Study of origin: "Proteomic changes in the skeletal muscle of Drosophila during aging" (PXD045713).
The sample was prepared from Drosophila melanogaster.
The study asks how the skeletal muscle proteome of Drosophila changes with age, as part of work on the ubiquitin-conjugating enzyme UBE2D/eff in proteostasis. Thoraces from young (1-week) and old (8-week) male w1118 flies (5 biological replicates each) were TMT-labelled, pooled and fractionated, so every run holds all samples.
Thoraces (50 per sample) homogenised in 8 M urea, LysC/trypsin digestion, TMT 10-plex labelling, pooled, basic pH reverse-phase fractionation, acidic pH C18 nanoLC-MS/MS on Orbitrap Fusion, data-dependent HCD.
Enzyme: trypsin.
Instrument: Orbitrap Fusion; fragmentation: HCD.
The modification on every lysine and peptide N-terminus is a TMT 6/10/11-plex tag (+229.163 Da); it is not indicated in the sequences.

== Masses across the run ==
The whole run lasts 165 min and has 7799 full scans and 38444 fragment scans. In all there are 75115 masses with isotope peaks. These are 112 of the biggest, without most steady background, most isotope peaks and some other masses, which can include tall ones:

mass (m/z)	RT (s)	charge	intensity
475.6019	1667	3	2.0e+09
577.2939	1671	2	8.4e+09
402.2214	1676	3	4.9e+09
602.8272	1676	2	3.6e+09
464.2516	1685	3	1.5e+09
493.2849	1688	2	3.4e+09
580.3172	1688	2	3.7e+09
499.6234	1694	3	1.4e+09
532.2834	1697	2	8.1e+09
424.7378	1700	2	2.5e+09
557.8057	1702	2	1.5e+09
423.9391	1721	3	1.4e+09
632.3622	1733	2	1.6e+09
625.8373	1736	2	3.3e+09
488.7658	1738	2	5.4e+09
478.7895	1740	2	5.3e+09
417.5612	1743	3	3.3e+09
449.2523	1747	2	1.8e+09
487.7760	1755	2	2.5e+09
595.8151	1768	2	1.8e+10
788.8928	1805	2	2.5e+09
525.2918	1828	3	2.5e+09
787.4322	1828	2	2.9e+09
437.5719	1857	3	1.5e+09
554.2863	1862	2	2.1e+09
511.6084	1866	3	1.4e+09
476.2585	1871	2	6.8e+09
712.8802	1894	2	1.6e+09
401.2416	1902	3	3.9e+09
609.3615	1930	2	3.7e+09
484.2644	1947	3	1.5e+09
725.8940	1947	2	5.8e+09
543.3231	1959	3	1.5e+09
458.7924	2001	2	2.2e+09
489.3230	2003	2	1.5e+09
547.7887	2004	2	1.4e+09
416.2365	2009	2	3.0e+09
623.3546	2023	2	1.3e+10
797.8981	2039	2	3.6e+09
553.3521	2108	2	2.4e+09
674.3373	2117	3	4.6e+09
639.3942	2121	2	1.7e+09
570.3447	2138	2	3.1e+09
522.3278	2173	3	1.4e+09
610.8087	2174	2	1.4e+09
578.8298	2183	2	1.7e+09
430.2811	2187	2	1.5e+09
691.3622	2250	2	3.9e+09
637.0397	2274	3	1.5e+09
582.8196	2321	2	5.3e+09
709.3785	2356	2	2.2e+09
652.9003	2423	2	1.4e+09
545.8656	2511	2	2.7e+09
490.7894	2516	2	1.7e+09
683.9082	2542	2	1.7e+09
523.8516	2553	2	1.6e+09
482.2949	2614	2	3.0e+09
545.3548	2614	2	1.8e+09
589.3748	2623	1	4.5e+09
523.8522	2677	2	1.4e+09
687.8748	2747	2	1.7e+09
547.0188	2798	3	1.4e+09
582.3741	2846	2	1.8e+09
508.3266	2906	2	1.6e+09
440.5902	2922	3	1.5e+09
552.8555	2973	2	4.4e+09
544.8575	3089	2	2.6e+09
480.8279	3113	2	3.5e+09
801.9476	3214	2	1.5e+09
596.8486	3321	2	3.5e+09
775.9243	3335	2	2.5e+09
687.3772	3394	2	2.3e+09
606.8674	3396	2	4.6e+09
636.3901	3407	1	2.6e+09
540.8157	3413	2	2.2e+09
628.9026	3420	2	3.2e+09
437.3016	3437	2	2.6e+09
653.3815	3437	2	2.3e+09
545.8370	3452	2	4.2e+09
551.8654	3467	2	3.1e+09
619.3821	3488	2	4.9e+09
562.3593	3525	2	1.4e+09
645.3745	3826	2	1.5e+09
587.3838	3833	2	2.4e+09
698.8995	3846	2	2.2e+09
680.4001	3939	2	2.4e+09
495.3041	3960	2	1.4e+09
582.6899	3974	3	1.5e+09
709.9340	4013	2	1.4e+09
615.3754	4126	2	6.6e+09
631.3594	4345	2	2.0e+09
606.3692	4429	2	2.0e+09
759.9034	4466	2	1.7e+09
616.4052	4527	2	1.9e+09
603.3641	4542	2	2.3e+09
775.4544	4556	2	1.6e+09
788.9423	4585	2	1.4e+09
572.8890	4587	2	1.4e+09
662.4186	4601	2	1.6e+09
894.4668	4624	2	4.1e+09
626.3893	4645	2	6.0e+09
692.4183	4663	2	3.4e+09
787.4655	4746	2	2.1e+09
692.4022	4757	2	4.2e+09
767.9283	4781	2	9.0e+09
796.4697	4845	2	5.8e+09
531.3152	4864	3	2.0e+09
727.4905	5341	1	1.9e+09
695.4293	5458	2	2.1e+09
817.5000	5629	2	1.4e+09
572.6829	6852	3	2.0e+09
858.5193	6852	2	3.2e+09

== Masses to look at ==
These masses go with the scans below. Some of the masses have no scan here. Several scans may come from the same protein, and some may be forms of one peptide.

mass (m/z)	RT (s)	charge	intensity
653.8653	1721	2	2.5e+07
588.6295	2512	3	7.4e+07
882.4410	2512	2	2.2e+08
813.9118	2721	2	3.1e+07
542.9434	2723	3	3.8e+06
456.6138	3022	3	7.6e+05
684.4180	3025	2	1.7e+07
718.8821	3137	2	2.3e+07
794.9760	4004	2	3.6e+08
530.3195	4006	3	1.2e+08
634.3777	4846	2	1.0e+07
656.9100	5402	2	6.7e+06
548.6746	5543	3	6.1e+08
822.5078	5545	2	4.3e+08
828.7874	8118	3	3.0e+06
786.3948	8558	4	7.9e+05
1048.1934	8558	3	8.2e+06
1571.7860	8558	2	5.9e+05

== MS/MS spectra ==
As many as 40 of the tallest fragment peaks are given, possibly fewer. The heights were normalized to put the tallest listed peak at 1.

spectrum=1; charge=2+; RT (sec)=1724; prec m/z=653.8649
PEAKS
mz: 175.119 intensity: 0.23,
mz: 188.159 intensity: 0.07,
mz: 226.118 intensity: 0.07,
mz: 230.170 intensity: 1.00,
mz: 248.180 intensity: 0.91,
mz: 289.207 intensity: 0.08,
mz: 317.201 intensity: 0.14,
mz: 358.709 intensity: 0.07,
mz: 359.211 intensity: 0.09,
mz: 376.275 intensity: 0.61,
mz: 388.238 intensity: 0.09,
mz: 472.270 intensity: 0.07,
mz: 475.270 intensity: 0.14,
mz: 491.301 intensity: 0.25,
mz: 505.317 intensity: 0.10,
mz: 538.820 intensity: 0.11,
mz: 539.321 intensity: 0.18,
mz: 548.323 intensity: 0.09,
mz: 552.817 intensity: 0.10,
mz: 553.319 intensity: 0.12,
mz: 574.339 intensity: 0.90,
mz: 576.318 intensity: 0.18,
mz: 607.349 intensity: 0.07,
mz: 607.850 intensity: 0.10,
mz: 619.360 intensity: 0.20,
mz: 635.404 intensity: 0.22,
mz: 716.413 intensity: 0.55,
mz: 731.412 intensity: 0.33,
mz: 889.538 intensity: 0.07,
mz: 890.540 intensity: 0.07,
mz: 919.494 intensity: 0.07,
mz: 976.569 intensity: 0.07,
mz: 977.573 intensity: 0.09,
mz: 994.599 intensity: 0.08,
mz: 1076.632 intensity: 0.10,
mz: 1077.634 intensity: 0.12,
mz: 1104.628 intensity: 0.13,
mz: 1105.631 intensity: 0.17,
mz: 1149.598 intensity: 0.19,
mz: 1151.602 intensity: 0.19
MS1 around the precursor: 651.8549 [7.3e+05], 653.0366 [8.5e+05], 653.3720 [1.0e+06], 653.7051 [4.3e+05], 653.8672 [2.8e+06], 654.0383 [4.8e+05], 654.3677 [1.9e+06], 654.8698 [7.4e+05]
Best candidate: SASTPEEK (prob. 0.99)
Assignments:
230.170,intact tag
289.207,a1
317.201,b1
376.275,y1
388.238,b2
475.270,b3
505.317,y2
548.323,a4
576.318,b4
731.412,y4
919.494,y6

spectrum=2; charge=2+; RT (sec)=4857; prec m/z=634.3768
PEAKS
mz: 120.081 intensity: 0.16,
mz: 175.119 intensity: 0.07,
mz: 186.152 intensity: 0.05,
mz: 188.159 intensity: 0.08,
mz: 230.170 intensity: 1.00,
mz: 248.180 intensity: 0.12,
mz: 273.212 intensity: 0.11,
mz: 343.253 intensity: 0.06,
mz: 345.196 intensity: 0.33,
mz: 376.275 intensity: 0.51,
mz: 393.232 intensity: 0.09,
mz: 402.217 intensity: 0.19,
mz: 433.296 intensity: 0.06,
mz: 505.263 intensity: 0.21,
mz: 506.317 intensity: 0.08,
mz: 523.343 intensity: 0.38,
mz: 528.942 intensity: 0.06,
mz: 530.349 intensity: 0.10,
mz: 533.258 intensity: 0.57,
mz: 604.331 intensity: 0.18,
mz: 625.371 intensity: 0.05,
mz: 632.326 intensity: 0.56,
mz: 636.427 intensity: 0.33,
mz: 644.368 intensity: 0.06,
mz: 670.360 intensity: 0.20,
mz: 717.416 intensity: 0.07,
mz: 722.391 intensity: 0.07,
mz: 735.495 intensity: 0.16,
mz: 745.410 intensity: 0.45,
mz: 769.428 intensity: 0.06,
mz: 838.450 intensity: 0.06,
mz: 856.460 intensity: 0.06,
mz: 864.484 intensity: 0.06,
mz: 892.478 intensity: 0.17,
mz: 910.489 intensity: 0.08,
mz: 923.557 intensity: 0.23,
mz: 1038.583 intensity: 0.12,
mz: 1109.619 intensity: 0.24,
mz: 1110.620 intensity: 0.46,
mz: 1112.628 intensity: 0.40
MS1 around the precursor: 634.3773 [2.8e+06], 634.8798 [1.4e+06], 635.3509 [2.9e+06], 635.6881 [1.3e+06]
Best candidate: DGMVLFK (prob. 0.99)
Assignments:
120.081,Imm-F
230.170,intact tag
345.196,b1
376.275,y1
402.217,b2
505.263,a3
506.317,y2-NH3
523.343,y2
533.258,b3
604.331,a4
625.371,p-H2O^2
632.326,b4
636.427,y3
717.416,a5
735.495,y4
745.410,b5
864.484,a6
892.478,b6
923.557,y6

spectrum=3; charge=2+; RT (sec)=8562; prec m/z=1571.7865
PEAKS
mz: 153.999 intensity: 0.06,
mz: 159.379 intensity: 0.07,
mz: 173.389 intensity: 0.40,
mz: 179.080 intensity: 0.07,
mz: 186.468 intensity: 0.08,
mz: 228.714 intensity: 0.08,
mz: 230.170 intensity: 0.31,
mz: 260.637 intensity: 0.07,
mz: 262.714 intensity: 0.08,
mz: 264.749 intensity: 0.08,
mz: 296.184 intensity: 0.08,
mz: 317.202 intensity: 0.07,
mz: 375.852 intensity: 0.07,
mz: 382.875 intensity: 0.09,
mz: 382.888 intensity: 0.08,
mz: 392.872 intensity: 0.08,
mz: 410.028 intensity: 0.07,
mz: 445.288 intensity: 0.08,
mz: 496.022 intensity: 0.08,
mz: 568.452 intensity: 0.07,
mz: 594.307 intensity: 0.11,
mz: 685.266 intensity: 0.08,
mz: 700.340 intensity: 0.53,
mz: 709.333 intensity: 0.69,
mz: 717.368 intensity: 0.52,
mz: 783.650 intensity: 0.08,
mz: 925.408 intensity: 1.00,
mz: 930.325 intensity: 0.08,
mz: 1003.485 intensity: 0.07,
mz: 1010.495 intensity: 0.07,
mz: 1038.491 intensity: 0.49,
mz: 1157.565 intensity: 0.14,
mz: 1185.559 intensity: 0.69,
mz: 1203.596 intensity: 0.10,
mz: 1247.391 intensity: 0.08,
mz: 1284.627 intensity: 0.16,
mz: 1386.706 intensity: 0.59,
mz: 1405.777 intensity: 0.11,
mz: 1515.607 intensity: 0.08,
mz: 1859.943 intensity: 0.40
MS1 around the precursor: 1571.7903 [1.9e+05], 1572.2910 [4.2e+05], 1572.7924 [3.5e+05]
Best candidate: SNYDTDLFVPLFDAIQAGTGAPPYQGR (prob. 0.90)
Assignments:
230.170,intact tag
317.202,b1
594.307,b3
700.340,y6-NH3
709.333,b4
717.368,y6
925.408,b6
1003.485,y10
1010.495,a7
1038.491,b7
1157.565,a8
1185.559,b8
1284.627,b9
1386.706,y14

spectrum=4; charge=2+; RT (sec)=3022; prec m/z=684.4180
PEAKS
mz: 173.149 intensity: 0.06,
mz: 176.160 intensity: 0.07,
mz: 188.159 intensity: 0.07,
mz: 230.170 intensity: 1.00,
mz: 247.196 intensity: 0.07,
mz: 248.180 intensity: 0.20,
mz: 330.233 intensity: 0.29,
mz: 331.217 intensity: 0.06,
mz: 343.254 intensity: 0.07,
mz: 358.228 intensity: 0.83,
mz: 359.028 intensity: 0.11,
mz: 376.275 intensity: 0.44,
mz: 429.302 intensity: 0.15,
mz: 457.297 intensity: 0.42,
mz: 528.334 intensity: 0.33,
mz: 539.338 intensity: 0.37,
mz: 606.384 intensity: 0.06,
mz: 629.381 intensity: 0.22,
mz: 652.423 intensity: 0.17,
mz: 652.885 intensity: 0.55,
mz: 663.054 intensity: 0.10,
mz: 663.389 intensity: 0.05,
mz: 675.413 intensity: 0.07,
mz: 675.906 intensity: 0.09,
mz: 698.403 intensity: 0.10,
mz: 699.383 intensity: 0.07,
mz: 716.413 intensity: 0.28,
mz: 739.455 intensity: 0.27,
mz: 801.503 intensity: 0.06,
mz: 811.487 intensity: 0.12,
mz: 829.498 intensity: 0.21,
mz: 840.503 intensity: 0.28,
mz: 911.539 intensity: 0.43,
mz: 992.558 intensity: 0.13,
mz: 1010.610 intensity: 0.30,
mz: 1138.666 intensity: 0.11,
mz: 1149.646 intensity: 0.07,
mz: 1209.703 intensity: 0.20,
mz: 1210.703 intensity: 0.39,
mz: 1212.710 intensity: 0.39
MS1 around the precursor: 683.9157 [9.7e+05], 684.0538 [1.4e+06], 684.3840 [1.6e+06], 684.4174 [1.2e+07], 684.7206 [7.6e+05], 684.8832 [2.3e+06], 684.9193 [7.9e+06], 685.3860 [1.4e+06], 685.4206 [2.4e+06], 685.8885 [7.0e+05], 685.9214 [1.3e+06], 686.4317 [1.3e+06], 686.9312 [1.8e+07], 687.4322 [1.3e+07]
Best candidate: QVATSLYK (prob. 0.99)
Assignments:
230.170,intact tag
330.233,a1
358.228,b1
376.275,y1
429.302,a2
457.297,b2
528.334,b3
539.338,y2
629.381,b4
652.423,y3
675.413,p-H2O^2
675.906,p-NH3^2
698.403,b5-H2O
699.383,b5-NH3
716.413,b5
739.455,y4
801.503,a6
811.487,b6-H2O
829.498,b6
840.503,y5
911.539,y6
992.558,b7
1010.610,y7

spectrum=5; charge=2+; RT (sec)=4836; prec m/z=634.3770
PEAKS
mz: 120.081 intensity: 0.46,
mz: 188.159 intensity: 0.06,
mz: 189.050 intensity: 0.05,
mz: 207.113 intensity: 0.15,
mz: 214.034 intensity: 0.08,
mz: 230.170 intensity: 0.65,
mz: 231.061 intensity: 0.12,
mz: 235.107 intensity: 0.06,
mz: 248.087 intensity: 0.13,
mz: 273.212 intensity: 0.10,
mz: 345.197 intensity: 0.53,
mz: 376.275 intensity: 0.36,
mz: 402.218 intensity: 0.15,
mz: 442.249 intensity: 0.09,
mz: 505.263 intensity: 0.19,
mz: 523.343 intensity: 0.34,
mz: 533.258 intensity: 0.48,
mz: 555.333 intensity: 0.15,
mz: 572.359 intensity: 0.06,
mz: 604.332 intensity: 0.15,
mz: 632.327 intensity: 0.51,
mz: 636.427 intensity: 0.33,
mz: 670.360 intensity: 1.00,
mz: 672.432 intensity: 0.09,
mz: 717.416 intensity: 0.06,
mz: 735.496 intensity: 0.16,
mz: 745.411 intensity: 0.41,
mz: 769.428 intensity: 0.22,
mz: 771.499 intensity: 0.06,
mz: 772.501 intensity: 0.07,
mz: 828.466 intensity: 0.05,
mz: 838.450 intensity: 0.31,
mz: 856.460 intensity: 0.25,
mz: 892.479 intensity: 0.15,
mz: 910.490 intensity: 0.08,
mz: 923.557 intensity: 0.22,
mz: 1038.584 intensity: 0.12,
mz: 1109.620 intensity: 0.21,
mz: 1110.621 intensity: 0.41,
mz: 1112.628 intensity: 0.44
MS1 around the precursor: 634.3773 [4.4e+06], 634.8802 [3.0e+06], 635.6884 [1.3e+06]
Same precursor as scan 2 and at about the same time. Shared peaks include scan 2's b4, b5, b6, y1, y2, y3, y4 and y6.
Best candidate: DGMVLFK (prob. 0.99)
Assignments:
120.081,Imm-F
230.170,intact tag
345.197,b1
376.275,y1
402.218,b2
505.263,a3
523.343,y2
533.258,b3
604.332,a4
632.327,b4
636.427,y3
717.416,a5
735.496,y4
745.411,b5
892.479,b6
923.557,y6

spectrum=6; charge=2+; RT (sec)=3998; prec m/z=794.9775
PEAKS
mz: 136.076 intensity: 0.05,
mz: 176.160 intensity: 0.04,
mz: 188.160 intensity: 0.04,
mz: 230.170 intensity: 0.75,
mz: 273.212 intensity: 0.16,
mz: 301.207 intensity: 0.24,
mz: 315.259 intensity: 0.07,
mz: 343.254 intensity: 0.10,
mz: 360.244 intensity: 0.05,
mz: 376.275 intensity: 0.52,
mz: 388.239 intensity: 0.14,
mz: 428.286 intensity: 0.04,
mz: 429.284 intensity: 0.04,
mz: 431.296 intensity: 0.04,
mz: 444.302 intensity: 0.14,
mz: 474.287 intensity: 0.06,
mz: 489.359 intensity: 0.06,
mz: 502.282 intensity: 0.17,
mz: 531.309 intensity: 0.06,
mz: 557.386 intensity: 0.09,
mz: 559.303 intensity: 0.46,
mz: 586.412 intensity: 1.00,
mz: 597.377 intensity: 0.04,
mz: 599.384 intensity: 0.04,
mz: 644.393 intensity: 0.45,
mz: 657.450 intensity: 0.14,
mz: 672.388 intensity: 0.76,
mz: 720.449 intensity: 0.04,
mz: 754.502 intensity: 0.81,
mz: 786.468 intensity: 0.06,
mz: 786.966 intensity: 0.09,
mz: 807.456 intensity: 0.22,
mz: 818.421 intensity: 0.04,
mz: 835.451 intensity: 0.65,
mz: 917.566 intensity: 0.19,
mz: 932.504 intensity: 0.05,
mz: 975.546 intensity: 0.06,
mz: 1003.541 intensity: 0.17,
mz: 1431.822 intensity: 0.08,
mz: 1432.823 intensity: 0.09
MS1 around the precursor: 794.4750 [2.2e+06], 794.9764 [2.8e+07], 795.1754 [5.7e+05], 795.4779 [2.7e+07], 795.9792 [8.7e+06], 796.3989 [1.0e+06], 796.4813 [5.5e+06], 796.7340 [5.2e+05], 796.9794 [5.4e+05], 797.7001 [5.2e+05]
Best candidate: ASNGLYPAPLK (prob. 0.99)
Assignments:
136.076,Imm-Y
230.170,intact tag
273.212,a1
301.207,b1
360.244,a2
376.275,y1
388.239,b2
474.287,a3
489.359,y2
502.282,b3
531.309,a4
559.303,b4
586.412,y3
644.393,a5
657.450,y4
672.388,b5
754.502,y5
786.468,p-NH3^2
786.966,p-NH3^2 M+1
807.456,a6
818.421,b6-NH3
835.451,b6
917.566,y6
932.504,b7
975.546,a8
1003.541,b8

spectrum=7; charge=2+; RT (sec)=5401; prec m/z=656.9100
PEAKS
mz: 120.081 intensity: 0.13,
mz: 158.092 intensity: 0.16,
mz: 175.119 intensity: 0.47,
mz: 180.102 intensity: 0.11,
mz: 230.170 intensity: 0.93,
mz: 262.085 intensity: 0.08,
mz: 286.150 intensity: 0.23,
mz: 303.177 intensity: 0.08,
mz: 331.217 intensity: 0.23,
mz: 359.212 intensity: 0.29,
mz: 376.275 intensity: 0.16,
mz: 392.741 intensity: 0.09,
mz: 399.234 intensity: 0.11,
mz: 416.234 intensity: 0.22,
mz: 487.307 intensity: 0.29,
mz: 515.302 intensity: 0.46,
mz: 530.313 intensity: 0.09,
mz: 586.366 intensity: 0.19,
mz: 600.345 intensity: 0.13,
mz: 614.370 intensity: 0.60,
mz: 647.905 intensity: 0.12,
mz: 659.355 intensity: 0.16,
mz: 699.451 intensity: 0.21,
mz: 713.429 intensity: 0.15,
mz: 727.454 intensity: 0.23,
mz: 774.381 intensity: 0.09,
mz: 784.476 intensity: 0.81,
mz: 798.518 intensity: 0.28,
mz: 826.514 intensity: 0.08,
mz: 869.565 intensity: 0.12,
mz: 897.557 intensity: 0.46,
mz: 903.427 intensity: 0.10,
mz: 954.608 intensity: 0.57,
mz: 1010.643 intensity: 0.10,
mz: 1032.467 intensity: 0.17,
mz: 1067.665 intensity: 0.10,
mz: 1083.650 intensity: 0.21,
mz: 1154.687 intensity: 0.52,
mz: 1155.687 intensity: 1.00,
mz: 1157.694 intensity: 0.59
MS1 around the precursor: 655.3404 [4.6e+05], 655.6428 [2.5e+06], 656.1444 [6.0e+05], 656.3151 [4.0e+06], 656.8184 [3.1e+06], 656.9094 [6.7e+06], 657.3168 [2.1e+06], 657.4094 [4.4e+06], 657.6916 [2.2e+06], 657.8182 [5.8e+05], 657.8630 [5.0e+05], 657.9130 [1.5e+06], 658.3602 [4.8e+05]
Best candidate: EGVVIGLIGAR (prob. 0.99)
Assignments:
158.092,y1-NH3
175.119,y1
230.170,intact tag
286.150,y3-NH3
303.177,y3
331.217,a1
359.212,b1
399.234,y4-NH3
416.234,b2
487.307,a3
515.302,b3
586.366,y6
614.370,b4
647.905,p-H2O^2
699.451,y7
727.454,b5
784.476,b6
798.518,y8
869.565,a7
897.557,b7
954.608,y10
1010.643,b8
1067.665,b9

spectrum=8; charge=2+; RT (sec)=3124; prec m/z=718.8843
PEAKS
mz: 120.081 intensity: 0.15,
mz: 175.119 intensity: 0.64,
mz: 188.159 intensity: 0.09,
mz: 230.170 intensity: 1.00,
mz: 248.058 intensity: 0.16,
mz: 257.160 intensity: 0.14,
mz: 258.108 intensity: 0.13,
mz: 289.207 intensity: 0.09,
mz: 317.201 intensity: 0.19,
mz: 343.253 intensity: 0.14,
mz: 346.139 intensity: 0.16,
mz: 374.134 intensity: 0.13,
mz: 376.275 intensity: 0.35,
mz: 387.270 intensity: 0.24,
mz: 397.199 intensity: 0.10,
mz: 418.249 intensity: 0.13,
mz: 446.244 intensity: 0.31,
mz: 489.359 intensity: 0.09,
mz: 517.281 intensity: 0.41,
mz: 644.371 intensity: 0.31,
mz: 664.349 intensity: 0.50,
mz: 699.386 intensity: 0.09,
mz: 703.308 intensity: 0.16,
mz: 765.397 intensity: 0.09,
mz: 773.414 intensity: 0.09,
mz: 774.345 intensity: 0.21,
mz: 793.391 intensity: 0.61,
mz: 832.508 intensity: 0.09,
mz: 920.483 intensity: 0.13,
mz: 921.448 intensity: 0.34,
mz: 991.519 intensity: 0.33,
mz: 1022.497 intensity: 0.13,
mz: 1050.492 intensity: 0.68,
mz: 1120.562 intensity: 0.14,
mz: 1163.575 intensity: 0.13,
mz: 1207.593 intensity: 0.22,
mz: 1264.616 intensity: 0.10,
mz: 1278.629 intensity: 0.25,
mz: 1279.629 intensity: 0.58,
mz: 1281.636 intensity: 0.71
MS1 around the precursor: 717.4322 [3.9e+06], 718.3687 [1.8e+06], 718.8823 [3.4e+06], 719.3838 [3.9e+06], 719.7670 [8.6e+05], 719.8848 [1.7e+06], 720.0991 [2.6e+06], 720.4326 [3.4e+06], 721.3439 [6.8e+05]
Best candidate: SEAFEQEIVR (prob. 0.99)
Assignments:
120.081,Imm-F
175.119,y1
230.170,intact tag
257.160,y2-NH3
258.108,int EQ
289.207,a1
317.201,b1
387.270,y3
418.249,a2
446.244,b2
517.281,b3
644.371,y5
664.349,b4
765.397,a5
773.414,y6
793.391,b5
920.483,y7
921.448,b6
991.519,y8
1022.497,a7
1050.492,b7
1120.562,y9
1163.575,b8

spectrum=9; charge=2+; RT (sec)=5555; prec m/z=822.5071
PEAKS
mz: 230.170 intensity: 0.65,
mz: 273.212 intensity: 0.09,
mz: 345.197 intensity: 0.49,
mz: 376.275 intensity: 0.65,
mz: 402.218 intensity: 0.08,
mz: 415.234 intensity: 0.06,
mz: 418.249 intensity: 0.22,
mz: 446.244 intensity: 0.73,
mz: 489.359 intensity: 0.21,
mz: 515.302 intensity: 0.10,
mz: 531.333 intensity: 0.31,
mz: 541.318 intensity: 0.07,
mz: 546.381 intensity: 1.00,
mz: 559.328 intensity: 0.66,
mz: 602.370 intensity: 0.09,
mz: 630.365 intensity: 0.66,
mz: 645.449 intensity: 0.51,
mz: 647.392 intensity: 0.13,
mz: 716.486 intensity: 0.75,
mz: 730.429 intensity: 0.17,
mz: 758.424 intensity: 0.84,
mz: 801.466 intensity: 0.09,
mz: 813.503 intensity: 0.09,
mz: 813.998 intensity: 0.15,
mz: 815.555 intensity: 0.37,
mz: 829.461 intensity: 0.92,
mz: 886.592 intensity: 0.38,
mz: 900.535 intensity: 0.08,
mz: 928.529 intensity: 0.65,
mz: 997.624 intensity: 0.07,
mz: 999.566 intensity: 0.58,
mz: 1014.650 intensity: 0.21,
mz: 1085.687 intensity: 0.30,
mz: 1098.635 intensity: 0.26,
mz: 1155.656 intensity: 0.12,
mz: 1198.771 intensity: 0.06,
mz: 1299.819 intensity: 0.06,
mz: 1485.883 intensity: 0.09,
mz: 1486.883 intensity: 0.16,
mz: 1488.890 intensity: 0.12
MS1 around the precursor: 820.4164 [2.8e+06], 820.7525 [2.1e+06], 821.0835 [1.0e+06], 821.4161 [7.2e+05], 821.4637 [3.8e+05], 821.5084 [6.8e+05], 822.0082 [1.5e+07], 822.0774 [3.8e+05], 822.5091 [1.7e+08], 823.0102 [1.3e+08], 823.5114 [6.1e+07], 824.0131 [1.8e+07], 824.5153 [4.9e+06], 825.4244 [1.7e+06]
Best candidate: DTIAQAVAVGLK (prob. 0.99)
Assignments:
230.170,intact tag
345.197,b1
376.275,y1
418.249,a2
446.244,b2
489.359,y2
531.333,a3
541.318,b3-H2O
546.381,y3
559.328,b3
602.370,a4
630.365,b4
645.449,y4
716.486,y5
730.429,a5
758.424,b5
801.466,a6
813.503,p-H2O^2
813.998,p-NH3^2
815.555,y6
829.461,b6
886.592,y7
900.535,a7
928.529,b7
997.624,y8-NH3
999.566,b8
1014.650,y8
1085.687,y9
1098.635,b9
1155.656,b10
1198.771,y10
1299.819,y11

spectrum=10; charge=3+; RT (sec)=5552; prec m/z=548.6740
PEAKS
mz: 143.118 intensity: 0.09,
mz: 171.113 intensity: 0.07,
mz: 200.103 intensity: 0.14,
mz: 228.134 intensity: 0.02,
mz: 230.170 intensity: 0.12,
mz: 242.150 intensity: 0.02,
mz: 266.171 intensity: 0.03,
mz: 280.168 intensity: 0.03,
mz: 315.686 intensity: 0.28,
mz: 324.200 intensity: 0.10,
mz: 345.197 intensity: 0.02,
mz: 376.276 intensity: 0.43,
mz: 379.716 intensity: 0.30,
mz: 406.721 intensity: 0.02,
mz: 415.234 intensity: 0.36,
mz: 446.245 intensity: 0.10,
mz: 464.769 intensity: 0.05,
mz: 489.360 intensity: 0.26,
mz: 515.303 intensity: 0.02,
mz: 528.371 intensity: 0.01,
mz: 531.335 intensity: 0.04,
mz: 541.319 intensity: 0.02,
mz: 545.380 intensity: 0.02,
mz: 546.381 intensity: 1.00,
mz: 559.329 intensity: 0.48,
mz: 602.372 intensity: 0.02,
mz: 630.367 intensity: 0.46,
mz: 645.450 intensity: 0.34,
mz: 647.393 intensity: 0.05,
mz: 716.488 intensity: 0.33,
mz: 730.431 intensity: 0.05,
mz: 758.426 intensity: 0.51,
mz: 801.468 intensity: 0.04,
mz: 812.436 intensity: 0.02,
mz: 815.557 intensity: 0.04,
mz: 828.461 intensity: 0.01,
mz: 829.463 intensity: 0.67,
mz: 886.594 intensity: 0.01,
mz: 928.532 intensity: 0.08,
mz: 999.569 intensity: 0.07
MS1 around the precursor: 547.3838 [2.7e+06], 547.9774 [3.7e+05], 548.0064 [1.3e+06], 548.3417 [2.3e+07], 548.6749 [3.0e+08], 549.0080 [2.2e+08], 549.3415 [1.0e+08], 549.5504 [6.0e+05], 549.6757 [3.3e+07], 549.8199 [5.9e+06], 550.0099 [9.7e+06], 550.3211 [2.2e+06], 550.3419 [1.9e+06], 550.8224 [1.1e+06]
The same neutral mass as scan 9, in a different charge state and at about the same time. Shared peaks include that scan's b8, y1, y2, y3, y4, y5, y6 and y7.
Best candidate: DTIAQAVAVGLK (prob. 0.99)
Assignments:
143.118,int AV-CO
171.113,int AV
200.103,int AQ
228.134,int AVG
230.170,intact tag
242.150,int AVA
345.197,b1
376.276,y1
446.245,b2
489.360,y2
528.371,y3-H2O
531.335,a3
541.319,b3-H2O
546.381,y3
559.329,b3
602.372,a4
630.367,b4
645.450,y4
716.488,y5
730.431,a5
758.426,b5
801.468,a6
812.436,b6-NH3
815.557,y6
829.463,b6
886.594,y7
928.532,b7
999.569,b8

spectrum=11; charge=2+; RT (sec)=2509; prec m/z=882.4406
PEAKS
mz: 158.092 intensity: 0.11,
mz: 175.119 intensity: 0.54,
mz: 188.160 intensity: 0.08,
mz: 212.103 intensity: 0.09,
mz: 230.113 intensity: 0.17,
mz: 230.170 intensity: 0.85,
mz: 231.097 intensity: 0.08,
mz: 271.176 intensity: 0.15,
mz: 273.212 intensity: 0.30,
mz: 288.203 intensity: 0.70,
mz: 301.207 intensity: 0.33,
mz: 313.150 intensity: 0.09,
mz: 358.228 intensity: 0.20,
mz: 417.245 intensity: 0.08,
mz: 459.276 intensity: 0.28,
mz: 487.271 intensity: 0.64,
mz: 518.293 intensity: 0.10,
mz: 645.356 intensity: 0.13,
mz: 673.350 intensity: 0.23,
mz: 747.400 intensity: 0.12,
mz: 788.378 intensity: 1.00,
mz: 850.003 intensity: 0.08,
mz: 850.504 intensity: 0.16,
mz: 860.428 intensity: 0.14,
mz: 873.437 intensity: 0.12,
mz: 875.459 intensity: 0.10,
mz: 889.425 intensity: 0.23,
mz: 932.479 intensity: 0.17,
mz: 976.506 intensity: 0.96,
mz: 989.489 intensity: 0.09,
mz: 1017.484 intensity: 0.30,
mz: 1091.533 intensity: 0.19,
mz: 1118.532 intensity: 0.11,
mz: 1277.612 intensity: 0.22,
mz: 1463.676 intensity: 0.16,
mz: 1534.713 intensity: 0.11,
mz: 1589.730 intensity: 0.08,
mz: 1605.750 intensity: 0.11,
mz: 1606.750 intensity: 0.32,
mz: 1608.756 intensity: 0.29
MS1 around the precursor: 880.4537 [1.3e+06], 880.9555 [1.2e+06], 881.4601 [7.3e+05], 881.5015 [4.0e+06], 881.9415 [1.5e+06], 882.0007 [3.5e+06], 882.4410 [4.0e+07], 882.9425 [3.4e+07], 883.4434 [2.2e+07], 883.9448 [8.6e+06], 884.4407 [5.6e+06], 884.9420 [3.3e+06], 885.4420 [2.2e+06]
Best candidate: AGEWDTQTQTEIR (prob. 0.99)
Assignments:
158.092,y1-NH3
175.119,y1
212.103,int TQ-H2O
230.113,int TQ
230.170,intact tag
231.097,int TE
271.176,y2-NH3
273.212,a1
288.203,y2
301.207,b1
358.228,b2
417.245,y3
459.276,a3
487.271,b3
518.293,y4
645.356,a4
673.350,b4
747.400,y6
788.378,b5
873.437,p-H2O^2
875.459,y7
889.425,b6
976.506,y8
989.489,a7
1017.484,b7
1091.533,y9
1118.532,b8
1277.612,y10
1463.676,y12

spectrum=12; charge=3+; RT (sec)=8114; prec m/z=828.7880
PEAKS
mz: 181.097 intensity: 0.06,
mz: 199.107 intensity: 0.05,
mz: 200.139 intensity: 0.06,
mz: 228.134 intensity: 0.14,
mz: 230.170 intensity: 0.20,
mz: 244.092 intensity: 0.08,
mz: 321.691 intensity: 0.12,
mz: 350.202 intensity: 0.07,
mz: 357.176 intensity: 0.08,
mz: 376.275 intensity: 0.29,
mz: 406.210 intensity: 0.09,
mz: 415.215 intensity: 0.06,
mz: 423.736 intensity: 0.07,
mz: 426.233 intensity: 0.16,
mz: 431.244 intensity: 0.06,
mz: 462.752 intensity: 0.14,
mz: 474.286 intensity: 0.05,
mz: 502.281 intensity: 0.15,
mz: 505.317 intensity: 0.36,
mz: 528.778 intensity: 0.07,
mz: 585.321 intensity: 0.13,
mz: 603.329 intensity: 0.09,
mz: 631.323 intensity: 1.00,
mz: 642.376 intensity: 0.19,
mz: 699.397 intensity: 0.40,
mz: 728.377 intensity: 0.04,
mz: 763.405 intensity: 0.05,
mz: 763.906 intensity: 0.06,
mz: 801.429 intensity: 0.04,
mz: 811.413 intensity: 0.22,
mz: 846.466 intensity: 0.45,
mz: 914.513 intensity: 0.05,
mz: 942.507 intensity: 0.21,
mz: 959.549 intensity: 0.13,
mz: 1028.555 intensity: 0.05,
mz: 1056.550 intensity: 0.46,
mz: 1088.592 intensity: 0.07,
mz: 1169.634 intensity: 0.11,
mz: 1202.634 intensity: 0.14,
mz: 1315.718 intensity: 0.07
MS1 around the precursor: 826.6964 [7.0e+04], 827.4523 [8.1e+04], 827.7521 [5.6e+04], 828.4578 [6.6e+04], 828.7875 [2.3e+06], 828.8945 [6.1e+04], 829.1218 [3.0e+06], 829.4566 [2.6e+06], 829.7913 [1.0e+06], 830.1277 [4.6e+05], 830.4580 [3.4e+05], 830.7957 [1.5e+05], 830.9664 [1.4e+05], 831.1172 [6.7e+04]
Best candidate: SNAEPTLNILNEIFGHEK (prob. 0.99)
Assignments:
181.097,int PT-H2O
199.107,int PT
200.139,int LN-CO
228.134,int LN
230.170,intact tag
244.092,int NE
321.691,y3^2
350.202,y4^2
357.176,int LNE
376.275,y1
423.736,y5^2
426.233,int PTLN
431.244,b2
474.286,a3
502.281,b3
505.317,y2
603.329,a4
631.323,b4
642.376,y3
699.397,y4
728.377,b5
811.413,b6-H2O
846.466,y5
914.513,a7
942.507,b7
959.549,y6
1028.555,a8
1056.550,b8
1088.592,y7
1169.634,b9
1202.634,y8
1315.718,y9

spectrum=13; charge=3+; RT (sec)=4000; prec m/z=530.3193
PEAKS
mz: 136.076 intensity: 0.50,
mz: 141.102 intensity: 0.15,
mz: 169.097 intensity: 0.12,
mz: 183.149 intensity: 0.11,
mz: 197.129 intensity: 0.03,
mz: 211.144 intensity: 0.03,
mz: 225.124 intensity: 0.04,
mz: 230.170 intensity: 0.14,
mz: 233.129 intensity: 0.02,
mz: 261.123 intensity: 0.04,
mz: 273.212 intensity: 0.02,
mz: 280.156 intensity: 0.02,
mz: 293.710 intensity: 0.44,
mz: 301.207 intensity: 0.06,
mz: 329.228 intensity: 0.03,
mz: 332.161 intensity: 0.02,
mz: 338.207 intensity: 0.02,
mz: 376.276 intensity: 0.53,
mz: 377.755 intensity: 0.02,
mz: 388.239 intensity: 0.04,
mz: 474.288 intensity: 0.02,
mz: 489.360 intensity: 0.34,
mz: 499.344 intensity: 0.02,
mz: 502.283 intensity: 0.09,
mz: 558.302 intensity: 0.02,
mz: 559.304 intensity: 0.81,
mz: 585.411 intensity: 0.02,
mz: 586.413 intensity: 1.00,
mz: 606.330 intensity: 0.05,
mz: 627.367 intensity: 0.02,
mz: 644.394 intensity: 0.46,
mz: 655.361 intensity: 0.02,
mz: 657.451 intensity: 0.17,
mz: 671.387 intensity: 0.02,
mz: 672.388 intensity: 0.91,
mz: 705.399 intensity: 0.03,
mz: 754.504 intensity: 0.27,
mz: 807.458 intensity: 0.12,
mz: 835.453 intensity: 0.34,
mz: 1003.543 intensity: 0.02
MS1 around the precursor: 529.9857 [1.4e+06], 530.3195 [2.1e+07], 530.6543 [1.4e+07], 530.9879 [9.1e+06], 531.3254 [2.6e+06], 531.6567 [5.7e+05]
The same neutral mass as scan 6, in a different charge state and at about the same time. The peaks in common include that scan's b5, b6, b8, y1, y2, y3, y4 and y5.
Best candidate: ASNGLYPAPLK (prob. 0.99)
Assignments:
136.076,Imm-Y
141.102,int PA-CO
169.097,int PA
183.149,int PL-CO
211.144,int PL
230.170,intact tag
233.129,int YP-CO
261.123,int YP
273.212,a1
293.710,y3^2
301.207,b1
329.228,y4^2
332.161,int YPA
376.276,y1
377.755,y5^2
388.239,b2
474.288,a3
489.360,y2
502.283,b3
559.304,b4
586.413,y3
644.394,a5
655.361,b5-NH3
657.451,y4
672.388,b5
754.504,y5
807.458,a6
835.453,b6
1003.543,b8

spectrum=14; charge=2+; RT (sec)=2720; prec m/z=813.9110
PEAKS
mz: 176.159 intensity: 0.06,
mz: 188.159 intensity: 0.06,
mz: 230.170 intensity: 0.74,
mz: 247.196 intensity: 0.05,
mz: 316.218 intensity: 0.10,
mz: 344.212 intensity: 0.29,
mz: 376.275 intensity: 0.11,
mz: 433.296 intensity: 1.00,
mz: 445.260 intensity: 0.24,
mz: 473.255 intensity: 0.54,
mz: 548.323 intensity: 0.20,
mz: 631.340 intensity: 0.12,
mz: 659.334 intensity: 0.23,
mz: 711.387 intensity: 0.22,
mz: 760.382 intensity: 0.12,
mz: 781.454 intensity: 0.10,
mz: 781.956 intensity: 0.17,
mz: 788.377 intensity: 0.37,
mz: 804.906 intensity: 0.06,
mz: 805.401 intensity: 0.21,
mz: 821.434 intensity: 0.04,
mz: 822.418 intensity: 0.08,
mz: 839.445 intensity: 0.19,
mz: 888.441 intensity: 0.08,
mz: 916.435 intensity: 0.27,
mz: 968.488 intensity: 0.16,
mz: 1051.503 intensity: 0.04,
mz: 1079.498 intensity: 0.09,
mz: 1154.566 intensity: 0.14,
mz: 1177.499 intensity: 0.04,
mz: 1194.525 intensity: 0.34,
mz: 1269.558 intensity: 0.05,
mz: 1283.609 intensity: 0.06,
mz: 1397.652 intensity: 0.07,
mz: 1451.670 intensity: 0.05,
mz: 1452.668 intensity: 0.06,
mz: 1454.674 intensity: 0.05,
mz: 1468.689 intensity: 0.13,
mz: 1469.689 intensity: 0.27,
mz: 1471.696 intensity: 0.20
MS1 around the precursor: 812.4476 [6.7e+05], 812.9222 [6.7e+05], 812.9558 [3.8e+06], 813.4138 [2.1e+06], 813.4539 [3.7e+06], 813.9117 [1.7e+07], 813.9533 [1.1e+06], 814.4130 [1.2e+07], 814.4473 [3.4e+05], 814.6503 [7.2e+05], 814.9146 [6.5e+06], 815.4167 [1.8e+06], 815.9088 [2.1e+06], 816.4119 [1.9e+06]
Best candidate: NEWEQYDGK (prob. 0.99)
Assignments:
230.170,intact tag
316.218,a1
344.212,b1
376.275,y1
433.296,y2
445.260,a2
473.255,b2
548.323,y3
631.340,a3
659.334,b3
711.387,y4
760.382,a4
788.377,b4
804.906,p-H2O^2
805.401,p-NH3^2
821.434,y5-H2O
822.418,y5-NH3
839.445,y5
888.441,a5
916.435,b5
968.488,y6
1051.503,a6
1079.498,b6
1154.566,y7
1177.499,b7-NH3
1194.525,b7
1283.609,y8

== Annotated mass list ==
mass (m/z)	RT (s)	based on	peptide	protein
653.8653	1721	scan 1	SASTPEEK	futsch
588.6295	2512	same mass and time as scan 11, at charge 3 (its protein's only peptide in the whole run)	AGEWDTQTQTEIR	Sph35 (rests on one peptide)
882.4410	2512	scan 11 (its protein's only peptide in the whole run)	AGEWDTQTQTEIR	Sph35 (rests on one peptide)
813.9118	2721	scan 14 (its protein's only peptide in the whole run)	NEWEQYDGK	Las (rests on one peptide)
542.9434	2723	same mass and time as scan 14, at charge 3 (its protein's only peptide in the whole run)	NEWEQYDGK	Las (rests on one peptide)
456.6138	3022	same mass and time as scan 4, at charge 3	QVATSLYK	CSN3
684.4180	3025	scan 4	QVATSLYK	CSN3
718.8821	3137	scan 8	SEAFEQEIVR	AlaRS
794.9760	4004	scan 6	ASNGLYPAPLK	Mtpalpha
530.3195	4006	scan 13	ASNGLYPAPLK	Mtpalpha
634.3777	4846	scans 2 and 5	DGMVLFK	CSN3
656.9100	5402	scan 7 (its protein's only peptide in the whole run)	EGVVIGLIGAR	CG3568 (rests on one peptide)
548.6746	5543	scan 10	DTIAQAVAVGLK	Mtpalpha
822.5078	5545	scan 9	DTIAQAVAVGLK	Mtpalpha
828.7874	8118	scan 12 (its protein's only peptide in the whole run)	SNAEPTLNILNEIFGHEK	LD33793p (Q7KSU3) (rests on one peptide)
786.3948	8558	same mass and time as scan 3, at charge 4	SNYDTDLFVPLFDAIQAGTGAPPYQGR	AlaRS
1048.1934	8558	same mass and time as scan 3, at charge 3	SNYDTDLFVPLFDAIQAGTGAPPYQGR	AlaRS
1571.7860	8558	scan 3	SNYDTDLFVPLFDAIQAGTGAPPYQGR	AlaRS

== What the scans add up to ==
- Scans 2, 4 and 5: 2 peptides of COP9 signalosome complex subunit 3 (CSN3, Q8SYG2). These scans cover residues 313-320 and 371-377 of its 445 residues.
- Scans 3 and 8: 2 peptides of Alanine--tRNA ligase, cytoplasmic (AlaRS, Q9VLM8). These scans cover residues 255-281 and 767-776 of its 966 residues.
- Scans 6, 9, 10 and 13: 2 peptides of Trifunctional enzyme subunit alpha, mitochondrial (Mtpalpha, Q9V397). These scans cover residues 305-315 and 532-543 of its 783 residues.